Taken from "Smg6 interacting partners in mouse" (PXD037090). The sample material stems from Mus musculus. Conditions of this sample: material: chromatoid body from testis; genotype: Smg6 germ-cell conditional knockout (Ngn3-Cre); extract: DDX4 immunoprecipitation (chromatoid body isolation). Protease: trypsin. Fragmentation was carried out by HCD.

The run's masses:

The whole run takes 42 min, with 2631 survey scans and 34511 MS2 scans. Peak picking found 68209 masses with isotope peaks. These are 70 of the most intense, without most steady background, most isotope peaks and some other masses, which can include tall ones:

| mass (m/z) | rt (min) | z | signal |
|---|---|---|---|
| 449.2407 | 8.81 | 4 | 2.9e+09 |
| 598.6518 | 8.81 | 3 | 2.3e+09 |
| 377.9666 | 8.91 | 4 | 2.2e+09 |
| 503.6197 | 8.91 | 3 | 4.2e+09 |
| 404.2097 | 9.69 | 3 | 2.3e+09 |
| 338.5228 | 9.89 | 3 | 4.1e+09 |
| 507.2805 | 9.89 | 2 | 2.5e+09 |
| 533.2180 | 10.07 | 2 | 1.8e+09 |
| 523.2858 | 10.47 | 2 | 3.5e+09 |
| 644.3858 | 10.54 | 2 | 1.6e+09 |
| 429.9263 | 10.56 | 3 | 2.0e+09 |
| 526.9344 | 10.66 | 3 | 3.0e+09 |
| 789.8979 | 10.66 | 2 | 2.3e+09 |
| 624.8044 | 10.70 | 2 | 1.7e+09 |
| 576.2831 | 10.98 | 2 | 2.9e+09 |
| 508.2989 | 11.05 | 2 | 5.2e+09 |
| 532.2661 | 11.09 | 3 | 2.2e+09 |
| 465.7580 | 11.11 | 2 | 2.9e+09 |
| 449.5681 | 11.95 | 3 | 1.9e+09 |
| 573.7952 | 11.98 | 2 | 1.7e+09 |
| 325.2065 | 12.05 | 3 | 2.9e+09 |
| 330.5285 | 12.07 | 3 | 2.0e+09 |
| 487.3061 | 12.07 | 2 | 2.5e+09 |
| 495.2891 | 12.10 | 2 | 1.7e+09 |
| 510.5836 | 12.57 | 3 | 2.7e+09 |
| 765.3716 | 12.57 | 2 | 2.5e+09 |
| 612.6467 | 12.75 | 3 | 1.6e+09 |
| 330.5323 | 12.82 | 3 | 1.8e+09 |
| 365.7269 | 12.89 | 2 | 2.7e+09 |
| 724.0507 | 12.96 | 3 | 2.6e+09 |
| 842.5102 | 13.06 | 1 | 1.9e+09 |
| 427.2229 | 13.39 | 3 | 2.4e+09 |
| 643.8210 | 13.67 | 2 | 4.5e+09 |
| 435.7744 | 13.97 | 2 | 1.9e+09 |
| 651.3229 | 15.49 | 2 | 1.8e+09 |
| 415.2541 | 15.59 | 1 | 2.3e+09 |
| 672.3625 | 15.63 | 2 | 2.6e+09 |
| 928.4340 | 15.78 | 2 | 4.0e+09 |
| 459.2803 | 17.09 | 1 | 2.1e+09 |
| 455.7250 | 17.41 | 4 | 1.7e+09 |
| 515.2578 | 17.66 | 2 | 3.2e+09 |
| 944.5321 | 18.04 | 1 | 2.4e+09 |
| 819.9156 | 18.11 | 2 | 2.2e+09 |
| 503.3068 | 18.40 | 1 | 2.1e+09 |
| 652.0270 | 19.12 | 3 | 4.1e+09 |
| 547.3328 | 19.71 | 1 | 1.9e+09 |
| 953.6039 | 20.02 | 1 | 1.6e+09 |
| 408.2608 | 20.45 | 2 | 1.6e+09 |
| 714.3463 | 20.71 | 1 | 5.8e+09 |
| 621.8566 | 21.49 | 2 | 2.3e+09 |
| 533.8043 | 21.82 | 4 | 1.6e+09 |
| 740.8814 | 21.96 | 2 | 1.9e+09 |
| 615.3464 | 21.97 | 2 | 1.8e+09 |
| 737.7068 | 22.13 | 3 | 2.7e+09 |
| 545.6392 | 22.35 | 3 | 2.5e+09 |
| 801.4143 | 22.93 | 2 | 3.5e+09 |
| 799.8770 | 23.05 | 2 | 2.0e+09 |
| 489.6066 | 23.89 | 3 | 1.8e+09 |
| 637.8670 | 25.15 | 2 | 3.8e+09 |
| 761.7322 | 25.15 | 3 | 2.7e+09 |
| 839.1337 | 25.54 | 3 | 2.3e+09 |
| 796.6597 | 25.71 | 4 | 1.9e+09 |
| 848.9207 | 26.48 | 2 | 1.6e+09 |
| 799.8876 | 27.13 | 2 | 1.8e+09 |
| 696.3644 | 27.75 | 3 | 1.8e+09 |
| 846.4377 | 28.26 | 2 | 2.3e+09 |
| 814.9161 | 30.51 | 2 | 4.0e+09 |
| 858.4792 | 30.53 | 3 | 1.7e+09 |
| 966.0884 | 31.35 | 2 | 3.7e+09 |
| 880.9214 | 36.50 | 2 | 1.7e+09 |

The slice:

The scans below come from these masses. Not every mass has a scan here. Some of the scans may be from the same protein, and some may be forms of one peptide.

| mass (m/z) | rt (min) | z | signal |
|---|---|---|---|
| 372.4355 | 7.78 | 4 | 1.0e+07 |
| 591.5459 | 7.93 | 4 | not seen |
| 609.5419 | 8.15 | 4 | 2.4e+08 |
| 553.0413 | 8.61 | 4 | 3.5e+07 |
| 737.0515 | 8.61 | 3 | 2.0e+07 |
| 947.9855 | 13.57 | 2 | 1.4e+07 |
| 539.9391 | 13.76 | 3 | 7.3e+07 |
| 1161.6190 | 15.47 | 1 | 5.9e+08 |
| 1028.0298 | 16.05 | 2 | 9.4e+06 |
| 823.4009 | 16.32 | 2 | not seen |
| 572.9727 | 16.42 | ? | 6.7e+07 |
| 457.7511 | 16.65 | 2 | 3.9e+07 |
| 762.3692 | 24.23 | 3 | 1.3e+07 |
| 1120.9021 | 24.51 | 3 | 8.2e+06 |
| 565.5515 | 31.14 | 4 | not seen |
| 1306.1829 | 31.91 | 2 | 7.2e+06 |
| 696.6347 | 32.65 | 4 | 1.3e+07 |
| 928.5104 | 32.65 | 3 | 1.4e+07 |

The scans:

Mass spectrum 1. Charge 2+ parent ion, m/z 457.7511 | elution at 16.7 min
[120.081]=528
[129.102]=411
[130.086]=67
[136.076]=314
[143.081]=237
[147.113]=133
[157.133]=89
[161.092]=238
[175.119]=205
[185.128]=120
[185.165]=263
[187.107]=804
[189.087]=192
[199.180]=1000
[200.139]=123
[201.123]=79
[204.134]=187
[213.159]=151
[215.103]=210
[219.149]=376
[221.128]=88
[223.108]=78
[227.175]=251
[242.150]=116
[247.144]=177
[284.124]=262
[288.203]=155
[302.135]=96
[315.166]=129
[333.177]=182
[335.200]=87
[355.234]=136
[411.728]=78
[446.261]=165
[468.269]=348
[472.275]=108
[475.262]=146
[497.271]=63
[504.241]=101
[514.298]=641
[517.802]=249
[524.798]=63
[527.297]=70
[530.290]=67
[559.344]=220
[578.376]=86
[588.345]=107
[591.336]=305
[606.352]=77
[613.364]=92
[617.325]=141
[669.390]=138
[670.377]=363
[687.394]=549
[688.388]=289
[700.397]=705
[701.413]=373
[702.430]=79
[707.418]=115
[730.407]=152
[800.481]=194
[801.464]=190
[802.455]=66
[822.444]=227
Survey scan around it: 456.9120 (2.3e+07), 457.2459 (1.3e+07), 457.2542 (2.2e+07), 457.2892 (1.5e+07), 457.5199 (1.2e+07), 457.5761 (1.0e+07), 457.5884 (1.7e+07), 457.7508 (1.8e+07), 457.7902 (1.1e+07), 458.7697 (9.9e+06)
Rank 1: DVSVPELR, high
From: NADPH:adrenodoxin oxidoreductase, mitochondrial (Fdxr, Q61578)
Peak identities:
175.12: y1
187.11: a2
215.10: b2
284.12: b3-H2O
288.20: y2
302.14: b3
497.27: y4-NH3
514.30: y4
613.36: y5
700.40: y6

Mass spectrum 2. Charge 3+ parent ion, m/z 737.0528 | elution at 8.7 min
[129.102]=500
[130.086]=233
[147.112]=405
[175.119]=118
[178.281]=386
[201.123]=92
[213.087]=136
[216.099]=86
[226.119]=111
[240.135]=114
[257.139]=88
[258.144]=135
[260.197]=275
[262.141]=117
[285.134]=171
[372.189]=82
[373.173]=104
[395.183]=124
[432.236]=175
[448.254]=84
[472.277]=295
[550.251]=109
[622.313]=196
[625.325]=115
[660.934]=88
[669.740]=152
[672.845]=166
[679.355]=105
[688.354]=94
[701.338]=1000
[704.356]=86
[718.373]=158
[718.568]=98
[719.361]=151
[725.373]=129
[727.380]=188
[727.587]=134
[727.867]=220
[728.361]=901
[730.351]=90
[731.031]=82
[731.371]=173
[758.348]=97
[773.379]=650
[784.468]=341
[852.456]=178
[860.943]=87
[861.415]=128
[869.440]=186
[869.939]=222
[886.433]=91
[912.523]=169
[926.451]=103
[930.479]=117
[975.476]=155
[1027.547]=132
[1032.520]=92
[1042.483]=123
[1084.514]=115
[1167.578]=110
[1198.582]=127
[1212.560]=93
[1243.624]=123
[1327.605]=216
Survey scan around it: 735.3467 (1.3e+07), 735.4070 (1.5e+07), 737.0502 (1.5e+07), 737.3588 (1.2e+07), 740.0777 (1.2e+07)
Rank 1: HFQHHAKPNIFHKDPDIK, fairly high
From: Acyl-CoA 6-desaturase (Fads2, Q9Z0R9)
Peak identities:
129.10: y1-H2O
130.09: y1-NH3
147.11: y1
257.14: a2
260.20: y2
285.13: b2
395.18: b3-H2O
472.28: y4
550.25: b4
679.36: b11++
730.35: a6
731.37: p-NH3+++
758.35: b6
852.46: y7
869.44: b14++
869.94: b14++ 13C
886.43: b7
975.48: b16++
1027.55: y17-H2O++

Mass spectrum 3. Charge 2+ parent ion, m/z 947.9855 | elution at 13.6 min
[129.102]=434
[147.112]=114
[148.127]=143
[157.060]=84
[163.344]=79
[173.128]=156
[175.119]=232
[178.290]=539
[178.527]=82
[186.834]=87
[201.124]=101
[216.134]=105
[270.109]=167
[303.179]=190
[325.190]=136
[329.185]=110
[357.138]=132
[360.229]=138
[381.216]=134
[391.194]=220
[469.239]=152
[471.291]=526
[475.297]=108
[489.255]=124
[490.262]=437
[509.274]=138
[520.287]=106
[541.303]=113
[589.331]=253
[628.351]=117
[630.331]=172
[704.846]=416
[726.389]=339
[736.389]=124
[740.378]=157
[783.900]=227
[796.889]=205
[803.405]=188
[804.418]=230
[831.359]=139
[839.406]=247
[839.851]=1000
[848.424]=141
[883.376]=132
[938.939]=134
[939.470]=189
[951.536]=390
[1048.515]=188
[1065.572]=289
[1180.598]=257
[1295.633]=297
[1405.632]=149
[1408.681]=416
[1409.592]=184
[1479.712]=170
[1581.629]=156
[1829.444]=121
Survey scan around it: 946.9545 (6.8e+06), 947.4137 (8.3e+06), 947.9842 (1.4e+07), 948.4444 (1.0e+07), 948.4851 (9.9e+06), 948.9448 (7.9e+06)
Rank 1: SLQSALDDNPKHVVSER, high
From: Serine/threonine-protein kinase VRK3 (Vrk3, Q8K3G5)
Peak identities:
173.13: a2
175.12: y1
201.12: b2
329.19: b3
391.19: y3
469.24: b5-H2O
490.26: y4
589.33: y5
726.39: y6
740.38: y13++
783.90: y14++
839.41: y15-NH3++
939.47: p-NH3++
951.54: y8
1065.57: y9
1180.60: y10
1295.63: y11

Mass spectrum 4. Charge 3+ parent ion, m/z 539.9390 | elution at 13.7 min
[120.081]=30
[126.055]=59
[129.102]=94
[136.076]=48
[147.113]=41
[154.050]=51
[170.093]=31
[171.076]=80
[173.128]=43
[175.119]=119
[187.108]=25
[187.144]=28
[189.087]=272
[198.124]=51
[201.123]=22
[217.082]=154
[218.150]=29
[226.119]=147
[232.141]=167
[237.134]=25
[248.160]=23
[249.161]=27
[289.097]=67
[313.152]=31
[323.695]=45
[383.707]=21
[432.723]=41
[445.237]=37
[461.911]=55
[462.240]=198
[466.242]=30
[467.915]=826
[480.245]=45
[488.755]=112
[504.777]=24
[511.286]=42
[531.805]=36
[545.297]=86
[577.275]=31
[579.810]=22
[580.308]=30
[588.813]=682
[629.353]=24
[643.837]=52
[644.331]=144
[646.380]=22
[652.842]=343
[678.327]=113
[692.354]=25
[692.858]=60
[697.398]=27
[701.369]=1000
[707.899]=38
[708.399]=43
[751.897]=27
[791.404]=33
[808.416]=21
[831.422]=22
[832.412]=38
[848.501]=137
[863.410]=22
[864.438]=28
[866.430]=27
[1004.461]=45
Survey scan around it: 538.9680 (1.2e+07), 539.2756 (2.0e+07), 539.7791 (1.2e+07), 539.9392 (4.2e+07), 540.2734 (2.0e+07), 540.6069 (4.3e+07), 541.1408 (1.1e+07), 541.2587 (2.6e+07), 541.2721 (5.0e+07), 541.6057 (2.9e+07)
Rank 1: SEPQSLSNEALMRR, high
From: Diablo IAP-binding mitochondrial protein (Diablo, Q9JIQ3)
Peak identities:
173.13: int. SL-CO
175.12: y1
189.09: a2
198.12: int. PQ-CO
201.12: int. SL
217.08: b2
226.12: int. PQ
313.15: int. PQS
323.70: y5++
445.24: y7++
467.92: y12+++
480.25: y8-NH3++
488.76: y8++
545.30: y9++
579.81: y10-H2O++
580.31: y10-H2O++ 13C
588.81: y10++
629.35: y5-NH3
643.84: y11-H2O++
644.33: y11-NH3++
646.38: y5
652.84: y11++
692.86: y12-NH3++
701.37: y12++

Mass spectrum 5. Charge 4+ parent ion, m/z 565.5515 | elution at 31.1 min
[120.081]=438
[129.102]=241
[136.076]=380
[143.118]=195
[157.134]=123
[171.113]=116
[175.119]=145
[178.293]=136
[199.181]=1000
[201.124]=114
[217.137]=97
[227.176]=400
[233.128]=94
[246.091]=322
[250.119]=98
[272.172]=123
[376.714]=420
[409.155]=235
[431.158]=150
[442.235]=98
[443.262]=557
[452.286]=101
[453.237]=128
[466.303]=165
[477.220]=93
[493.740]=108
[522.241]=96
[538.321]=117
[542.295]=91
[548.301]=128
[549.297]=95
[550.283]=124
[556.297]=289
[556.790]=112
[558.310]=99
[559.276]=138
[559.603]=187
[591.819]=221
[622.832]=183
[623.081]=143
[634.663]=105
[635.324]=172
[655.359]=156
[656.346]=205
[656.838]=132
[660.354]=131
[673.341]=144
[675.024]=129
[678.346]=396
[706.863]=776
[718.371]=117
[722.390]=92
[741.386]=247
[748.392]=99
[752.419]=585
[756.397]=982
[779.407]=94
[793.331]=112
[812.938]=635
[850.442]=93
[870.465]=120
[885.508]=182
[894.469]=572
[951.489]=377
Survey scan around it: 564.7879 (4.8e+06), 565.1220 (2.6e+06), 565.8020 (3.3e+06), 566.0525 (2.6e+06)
Rank 1: LIMNYLVTEGFKEAAEKFR, high
From: Glucose-induced degradation protein 8 homolog (Gid8, Q9D7M1)
Peak identities:
120.08: immonium F
136.08: immonium Y
175.12: y1
199.18: a2
201.12: int. VT
227.18: b2
246.09: int. MN
409.16: int. MNY
522.24: int. IMNY
542.30: y14+++
591.82: y10++
634.66: y16+++
635.32: b5
678.35: y17+++
706.86: y12++
756.40: y13++
812.94: y14++
850.44: y7
894.47: y15++
951.49: y16++

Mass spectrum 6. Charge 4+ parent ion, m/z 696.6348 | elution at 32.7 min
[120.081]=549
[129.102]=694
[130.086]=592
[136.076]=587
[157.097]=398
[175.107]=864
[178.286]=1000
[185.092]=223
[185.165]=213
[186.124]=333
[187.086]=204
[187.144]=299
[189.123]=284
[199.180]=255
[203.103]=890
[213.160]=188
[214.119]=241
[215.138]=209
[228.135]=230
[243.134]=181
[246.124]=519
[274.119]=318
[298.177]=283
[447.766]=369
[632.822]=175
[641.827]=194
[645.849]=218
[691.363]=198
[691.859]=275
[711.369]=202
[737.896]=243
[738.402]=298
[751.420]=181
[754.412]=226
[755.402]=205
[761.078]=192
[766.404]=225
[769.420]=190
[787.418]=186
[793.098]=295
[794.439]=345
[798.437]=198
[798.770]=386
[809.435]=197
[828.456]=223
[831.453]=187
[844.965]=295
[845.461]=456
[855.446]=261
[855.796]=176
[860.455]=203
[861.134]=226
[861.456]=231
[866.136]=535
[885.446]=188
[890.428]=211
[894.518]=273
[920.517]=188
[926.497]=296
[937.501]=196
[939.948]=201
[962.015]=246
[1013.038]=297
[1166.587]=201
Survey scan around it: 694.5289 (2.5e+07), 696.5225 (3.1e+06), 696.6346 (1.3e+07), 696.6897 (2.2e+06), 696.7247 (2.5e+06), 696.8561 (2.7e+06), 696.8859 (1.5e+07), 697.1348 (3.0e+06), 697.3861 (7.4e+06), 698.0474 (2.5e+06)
Rank 1: TTIEAIHGLMSQVIKDKLFNQINVA, low
From: COP9 signalosome complex subunit 5 (Cops5, O35864), if the peptide is right
Peak identities:
120.08: immonium F
175.11: a2
185.09: b2-H2O
189.12: y2
203.10: b2
298.18: b3-H2O
632.82: b12-H2O++
641.83: b12++
691.36: b13++
691.86: b13++ 13C
766.40: b7
860.46: b16-H2O++
861.13: y23+++

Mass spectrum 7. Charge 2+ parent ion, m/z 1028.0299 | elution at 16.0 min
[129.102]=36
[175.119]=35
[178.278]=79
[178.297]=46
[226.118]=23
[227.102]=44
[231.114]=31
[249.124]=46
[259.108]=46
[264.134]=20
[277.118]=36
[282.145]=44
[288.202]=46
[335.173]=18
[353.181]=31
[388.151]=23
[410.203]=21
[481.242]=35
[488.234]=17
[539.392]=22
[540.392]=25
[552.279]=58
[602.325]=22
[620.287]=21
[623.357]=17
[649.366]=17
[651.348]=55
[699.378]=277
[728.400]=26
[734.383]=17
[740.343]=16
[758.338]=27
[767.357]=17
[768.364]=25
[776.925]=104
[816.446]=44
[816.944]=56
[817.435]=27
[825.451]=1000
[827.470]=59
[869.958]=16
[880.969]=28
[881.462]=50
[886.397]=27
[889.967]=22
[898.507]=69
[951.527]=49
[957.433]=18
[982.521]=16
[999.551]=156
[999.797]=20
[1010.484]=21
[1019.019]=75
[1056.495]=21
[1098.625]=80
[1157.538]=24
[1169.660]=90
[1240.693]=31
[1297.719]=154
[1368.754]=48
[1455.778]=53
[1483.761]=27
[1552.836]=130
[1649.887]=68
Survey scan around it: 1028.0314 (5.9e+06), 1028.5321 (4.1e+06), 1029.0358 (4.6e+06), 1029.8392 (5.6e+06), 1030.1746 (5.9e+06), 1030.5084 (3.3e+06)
Rank 1: EFEPPSAGAAVTAKPGQEIR, high
From: Endoplasmic reticulum junction formation protein lunapark (Lnpk, Q7TQ95)
Peak identities:
175.12: y1
227.10: int. EP
249.12: a2
259.11: b2-H2O
264.13: int. PPS-H2O
277.12: b2
282.15: int. PPS
288.20: y2
353.18: int. PPSA
388.15: b3-H2O
410.20: int. PPSAG
481.24: int. PPSAGA
602.33: y5
649.37: y13++
699.38: y6
728.40: y15++
758.34: b7
776.93: y16++
816.45: y17-H2O++
816.94: y17-NH3++
825.45: y17++
827.47: y7
880.97: y18-H2O++
881.46: y18-NH3++
886.40: b9
889.97: y18++
898.51: y8
957.43: b10
982.52: y9-NH3
999.55: y9
1019.02: p-H2O++
1056.50: b11
1098.63: y10
1157.54: b12
1169.66: y11
1240.69: y12
1297.72: y13
1368.75: y14
1455.78: y15
1552.84: y16
1649.89: y17

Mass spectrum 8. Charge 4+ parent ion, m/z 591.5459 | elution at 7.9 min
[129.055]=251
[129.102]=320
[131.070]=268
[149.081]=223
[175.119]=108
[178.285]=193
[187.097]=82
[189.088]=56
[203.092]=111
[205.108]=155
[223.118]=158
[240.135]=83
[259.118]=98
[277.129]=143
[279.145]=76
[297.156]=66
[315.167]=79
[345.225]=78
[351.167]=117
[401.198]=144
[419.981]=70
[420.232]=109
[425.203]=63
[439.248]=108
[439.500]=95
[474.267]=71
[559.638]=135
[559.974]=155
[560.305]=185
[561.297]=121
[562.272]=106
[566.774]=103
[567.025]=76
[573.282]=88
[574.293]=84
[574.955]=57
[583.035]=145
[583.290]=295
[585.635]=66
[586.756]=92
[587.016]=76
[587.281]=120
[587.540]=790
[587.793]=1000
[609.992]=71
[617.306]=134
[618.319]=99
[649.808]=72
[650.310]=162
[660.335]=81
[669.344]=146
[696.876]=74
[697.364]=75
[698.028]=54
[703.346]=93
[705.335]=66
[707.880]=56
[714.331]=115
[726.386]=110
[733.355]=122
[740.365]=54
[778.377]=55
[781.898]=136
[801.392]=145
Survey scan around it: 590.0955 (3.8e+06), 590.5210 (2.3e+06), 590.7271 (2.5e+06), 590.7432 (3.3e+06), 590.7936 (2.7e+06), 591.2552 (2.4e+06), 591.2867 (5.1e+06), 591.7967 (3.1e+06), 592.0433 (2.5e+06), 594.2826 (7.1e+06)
Rank 1: EAVGEKKEPQPSGPQPSGGAGGGGGK, low
From: Mitochondrial inner membrane m-AAA protease component AFG3L2 (Afg3l2, Q8JZQ2), if the peptide is right
Peak identities:
129.10: y1-H2O
401.20: y11++
617.31: y9
660.34: b13-H2O++
669.34: b13++
781.90: b15++
801.39: y11

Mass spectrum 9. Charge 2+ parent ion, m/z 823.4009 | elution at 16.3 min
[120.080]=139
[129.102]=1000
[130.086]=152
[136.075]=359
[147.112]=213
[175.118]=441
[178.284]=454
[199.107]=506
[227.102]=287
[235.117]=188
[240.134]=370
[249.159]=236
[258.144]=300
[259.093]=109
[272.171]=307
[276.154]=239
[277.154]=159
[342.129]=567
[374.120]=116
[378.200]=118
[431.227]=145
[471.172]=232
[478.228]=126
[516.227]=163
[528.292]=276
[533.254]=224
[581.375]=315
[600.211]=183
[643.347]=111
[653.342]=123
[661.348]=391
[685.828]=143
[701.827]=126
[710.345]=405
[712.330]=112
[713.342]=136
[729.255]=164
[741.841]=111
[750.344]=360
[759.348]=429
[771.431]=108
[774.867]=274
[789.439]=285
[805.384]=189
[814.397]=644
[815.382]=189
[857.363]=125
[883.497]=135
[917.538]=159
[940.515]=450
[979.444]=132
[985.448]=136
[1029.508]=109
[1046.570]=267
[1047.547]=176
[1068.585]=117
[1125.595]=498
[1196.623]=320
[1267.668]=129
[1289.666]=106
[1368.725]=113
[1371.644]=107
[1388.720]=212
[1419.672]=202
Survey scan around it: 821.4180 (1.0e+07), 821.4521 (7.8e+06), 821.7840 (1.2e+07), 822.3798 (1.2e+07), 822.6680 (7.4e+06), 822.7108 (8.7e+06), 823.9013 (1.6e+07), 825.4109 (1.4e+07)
Rank 1: no peptide assigned
Seems to contain ions of: YLTAAGQGSSGAPVLPR, charge 2, m/z 822.94; its peaks: y1 175.12, y2 272.17, b2 277.15, b3 378.20, y5 581.38, y9 883.50, y10 940.52, y11 1068.59, y12 1125.60, y14 1267.67, y15 1368.73

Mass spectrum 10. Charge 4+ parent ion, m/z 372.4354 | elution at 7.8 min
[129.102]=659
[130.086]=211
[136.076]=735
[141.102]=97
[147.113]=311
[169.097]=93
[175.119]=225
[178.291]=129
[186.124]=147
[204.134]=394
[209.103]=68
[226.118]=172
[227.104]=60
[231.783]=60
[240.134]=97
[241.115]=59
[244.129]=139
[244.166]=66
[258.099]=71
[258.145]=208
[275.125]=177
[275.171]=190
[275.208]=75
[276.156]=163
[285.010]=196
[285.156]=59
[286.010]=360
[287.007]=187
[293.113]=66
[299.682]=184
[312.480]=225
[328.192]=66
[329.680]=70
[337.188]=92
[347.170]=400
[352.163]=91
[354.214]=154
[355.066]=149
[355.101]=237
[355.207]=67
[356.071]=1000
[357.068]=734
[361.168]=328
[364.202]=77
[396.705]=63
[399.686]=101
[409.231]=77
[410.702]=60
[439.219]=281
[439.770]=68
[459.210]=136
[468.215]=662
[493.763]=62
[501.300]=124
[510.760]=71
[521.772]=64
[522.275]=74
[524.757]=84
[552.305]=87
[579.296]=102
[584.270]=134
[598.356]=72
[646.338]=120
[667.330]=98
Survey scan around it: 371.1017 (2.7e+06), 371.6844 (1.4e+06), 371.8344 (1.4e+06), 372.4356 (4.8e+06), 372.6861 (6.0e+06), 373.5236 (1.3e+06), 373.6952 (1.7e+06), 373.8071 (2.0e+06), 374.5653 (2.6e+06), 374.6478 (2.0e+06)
Rank 1: HHTHAHVDIYEK, high
From: NADPH:adrenodoxin oxidoreductase, mitochondrial (Fdxr, Q61578)
Peak identities:
129.10: y1-H2O
130.09: y1-NH3
136.08: immonium Y
147.11: y1
241.12: b6+++
258.15: y2-H2O
275.13: b2
276.16: y2
312.48: b8+++
352.16: b6-H2O++
361.17: b6++
410.70: b7++
439.22: y3
459.21: b8-H2O++
468.22: b8++
524.76: b9++
552.31: y4
584.27: b5
667.33: y5

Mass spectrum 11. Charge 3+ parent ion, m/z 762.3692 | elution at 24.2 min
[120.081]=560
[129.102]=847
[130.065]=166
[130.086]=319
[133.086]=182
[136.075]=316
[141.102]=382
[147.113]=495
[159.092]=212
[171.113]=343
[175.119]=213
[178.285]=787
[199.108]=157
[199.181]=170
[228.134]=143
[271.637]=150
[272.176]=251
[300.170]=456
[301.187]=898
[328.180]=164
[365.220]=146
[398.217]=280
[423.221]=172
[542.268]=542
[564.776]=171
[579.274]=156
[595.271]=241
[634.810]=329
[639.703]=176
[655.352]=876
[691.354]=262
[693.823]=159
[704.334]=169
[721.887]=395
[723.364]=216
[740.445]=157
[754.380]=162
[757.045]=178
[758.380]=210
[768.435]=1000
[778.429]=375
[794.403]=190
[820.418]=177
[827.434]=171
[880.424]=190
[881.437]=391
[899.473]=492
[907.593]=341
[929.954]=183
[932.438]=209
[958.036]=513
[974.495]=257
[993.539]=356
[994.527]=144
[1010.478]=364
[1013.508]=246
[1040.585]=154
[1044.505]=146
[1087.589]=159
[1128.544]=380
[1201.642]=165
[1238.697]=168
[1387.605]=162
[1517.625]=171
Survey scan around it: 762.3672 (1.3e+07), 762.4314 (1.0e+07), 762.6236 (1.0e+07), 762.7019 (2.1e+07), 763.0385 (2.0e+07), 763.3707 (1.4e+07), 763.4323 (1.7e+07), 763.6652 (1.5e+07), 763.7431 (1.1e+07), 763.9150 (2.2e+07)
Rank 1: RGEAQLLMNDFESAKGDFEK, high
From: Peptidyl-prolyl cis-trans isomerase FKBP5 (Fkbp5, Q64378)
Peak identities:
120.08: immonium F
129.10: y1-H2O
130.09: y1-NH3
147.11: y1
271.64: b5++
328.18: b6++
423.22: y3
542.27: b5
564.78: b10++
579.27: y10++
595.27: y5
655.35: b6
723.36: y6
740.45: a7
768.44: b7
794.40: y7
881.44: y8
899.47: b8
1010.48: y9
1013.51: b9
1128.54: b10

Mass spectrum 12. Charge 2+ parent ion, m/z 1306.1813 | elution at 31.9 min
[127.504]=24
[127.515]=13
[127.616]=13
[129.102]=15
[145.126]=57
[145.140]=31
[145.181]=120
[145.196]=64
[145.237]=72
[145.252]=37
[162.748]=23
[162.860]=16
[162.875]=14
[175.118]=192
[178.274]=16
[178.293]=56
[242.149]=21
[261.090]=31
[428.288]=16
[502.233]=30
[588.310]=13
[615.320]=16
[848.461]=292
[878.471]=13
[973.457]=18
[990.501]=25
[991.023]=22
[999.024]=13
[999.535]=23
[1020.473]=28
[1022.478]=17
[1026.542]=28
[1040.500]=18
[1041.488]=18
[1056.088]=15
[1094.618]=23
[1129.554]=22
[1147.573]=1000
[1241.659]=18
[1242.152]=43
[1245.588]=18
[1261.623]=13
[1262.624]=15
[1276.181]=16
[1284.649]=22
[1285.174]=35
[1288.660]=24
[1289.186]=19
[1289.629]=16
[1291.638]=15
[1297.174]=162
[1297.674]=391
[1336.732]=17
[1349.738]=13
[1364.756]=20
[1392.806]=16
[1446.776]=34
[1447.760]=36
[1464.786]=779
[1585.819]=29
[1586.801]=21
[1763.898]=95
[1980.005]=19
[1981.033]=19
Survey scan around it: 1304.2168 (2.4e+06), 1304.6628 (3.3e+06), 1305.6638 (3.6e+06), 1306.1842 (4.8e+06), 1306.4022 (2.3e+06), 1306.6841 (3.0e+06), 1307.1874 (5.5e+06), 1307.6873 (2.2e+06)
Rank 1: EMIQLPGTRPILDPSDFLGLQDR, fairly high
From: NADPH:adrenodoxin oxidoreductase, mitochondrial (Fdxr, Q61578)
Peak identities:
175.12: y1
242.15: int. IQ
261.09: b2
502.23: b4
588.31: y5
615.32: b5
848.46: y7
999.02: y18++
999.54: y18++ 13C
1026.54: b9
1129.55: y10-H2O
1147.57: y10
1241.66: y22++
1242.15: y22++ 13C
1297.17: p-H2O++
1297.67: p-NH3++
1446.78: b13-H2O
1447.76: b13-NH3
1464.79: b13
1585.82: y14
1763.90: b16
1980.01: y18-NH3

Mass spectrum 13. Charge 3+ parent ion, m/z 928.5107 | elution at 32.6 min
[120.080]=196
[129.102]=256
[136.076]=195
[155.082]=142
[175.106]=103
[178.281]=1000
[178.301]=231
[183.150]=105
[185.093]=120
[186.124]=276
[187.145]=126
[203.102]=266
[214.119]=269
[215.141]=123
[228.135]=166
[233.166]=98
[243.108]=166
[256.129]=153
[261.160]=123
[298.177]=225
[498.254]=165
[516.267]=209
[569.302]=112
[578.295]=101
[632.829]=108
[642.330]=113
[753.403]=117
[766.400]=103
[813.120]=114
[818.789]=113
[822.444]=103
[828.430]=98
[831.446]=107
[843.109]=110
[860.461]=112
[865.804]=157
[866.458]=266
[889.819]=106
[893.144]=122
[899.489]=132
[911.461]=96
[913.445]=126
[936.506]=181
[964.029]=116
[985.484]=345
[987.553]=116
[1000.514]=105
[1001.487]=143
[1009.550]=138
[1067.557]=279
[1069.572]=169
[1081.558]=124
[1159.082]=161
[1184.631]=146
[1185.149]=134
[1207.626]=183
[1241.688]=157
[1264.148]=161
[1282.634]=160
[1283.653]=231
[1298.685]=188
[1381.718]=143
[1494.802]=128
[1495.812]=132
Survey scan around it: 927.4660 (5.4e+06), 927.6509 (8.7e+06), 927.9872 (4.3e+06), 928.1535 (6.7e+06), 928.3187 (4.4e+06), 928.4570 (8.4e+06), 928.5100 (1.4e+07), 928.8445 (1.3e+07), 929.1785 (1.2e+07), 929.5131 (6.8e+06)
Rank 1: TTIEAIHGLMSQVIKDKLFNQINVA, fairly high
From: COP9 signalosome complex subunit 5 (Cops5, O35864)
Peak identities:
120.08: immonium F
175.11: a2
185.09: b2-H2O
203.10: b2
298.18: b3-H2O
498.25: b5-H2O
516.27: b5
632.83: b12-H2O++
766.40: b7
860.46: b16-H2O++
936.51: b9
1009.55: y18++
1067.56: b10
1069.57: y19-NH3++
1184.63: b21++
1282.63: b12
1381.72: b13
1494.80: b14
1495.81: b14 13C

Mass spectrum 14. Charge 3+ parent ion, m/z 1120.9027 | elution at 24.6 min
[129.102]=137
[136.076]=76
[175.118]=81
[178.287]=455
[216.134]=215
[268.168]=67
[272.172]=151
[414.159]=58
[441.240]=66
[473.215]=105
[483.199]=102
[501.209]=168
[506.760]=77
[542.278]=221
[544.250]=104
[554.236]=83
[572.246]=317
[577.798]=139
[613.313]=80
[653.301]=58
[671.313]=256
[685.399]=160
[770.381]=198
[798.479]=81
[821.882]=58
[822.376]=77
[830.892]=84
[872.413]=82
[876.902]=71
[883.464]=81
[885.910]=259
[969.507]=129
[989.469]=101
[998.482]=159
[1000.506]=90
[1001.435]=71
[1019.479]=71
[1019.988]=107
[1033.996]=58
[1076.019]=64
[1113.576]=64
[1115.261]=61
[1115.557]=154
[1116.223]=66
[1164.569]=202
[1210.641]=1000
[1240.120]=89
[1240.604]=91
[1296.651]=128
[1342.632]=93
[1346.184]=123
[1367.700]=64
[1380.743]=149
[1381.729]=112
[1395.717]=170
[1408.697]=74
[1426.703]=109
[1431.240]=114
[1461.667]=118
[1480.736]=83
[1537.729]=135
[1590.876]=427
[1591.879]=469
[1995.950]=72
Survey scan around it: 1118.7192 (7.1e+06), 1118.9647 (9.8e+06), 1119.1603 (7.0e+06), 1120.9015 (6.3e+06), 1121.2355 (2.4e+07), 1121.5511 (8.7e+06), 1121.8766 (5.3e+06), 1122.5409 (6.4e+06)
Rank 1: EAYHAVVLSYGAEDHQPLGIPGEELPGVVSAR, fairly high
From: NADPH:adrenodoxin oxidoreductase, mitochondrial (Fdxr, Q61578)
Peak identities:
136.08: immonium Y
175.12: y1
473.22: a4
483.20: b4-H2O
501.21: b4
544.25: a5
554.24: b5-H2O
572.25: b5
653.30: b6-H2O
671.31: b6
685.40: y7
770.38: b7
798.48: y8
821.88: b15++
822.38: b15++ 13C
876.90: b16-H2O++
883.46: b8
885.91: b16++
1019.48: b19++
1019.99: b19++ 13C
1076.02: b20++
1113.58: y11
1115.56: b10-H2O
1210.64: y12
1380.74: y14
1590.88: y16
1591.88: y16 13C

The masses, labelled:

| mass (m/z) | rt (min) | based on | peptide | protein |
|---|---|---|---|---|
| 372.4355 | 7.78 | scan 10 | HHTHAHVDIYEK | Fdxr |
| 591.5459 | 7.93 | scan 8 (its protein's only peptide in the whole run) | EAVGEKKEPQPSGPQPSGGAGGGGGK (uncertain) | Afg3l2, if the peptide is right (rests on one peptide) |
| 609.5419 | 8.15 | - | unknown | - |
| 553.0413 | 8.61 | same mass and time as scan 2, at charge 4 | HFQHHAKPNIFHKDPDIK | Fads2 |
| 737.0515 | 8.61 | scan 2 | HFQHHAKPNIFHKDPDIK | Fads2 |
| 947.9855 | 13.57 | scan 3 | SLQSALDDNPKHVVSER | Vrk3 |
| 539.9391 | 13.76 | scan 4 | SEPQSLSNEALMRR | Diablo |
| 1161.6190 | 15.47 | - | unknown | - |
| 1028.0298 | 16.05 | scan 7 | EFEPPSAGAAVTAKPGQEIR | Lnpk |
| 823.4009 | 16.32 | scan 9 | unknown | - |
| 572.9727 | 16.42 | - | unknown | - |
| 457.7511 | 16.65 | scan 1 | DVSVPELR | Fdxr |
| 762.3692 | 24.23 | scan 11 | RGEAQLLMNDFESAKGDFEK | Fkbp5 |
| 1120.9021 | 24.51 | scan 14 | EAYHAVVLSYGAEDHQPLGIPGEELPGVVSAR | Fdxr |
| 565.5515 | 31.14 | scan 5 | LIMNYLVTEGFKEAAEKFR | Gid8 |
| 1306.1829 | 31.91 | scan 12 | EMIQLPGTRPILDPSDFLGLQDR | Fdxr |
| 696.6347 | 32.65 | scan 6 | TTIEAIHGLMSQVIKDKLFNQINVA (uncertain) | Cops5, if the peptide is right |
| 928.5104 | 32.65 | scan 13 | TTIEAIHGLMSQVIKDKLFNQINVA | Cops5 |

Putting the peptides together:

- Scans 1, 10, 12 and 14: 4 peptides of NADPH:adrenodoxin oxidoreductase, mitochondrial (Fdxr, Q61578). These scans cover residues 62-73, 119-158 and 246-268 of its 494 residues.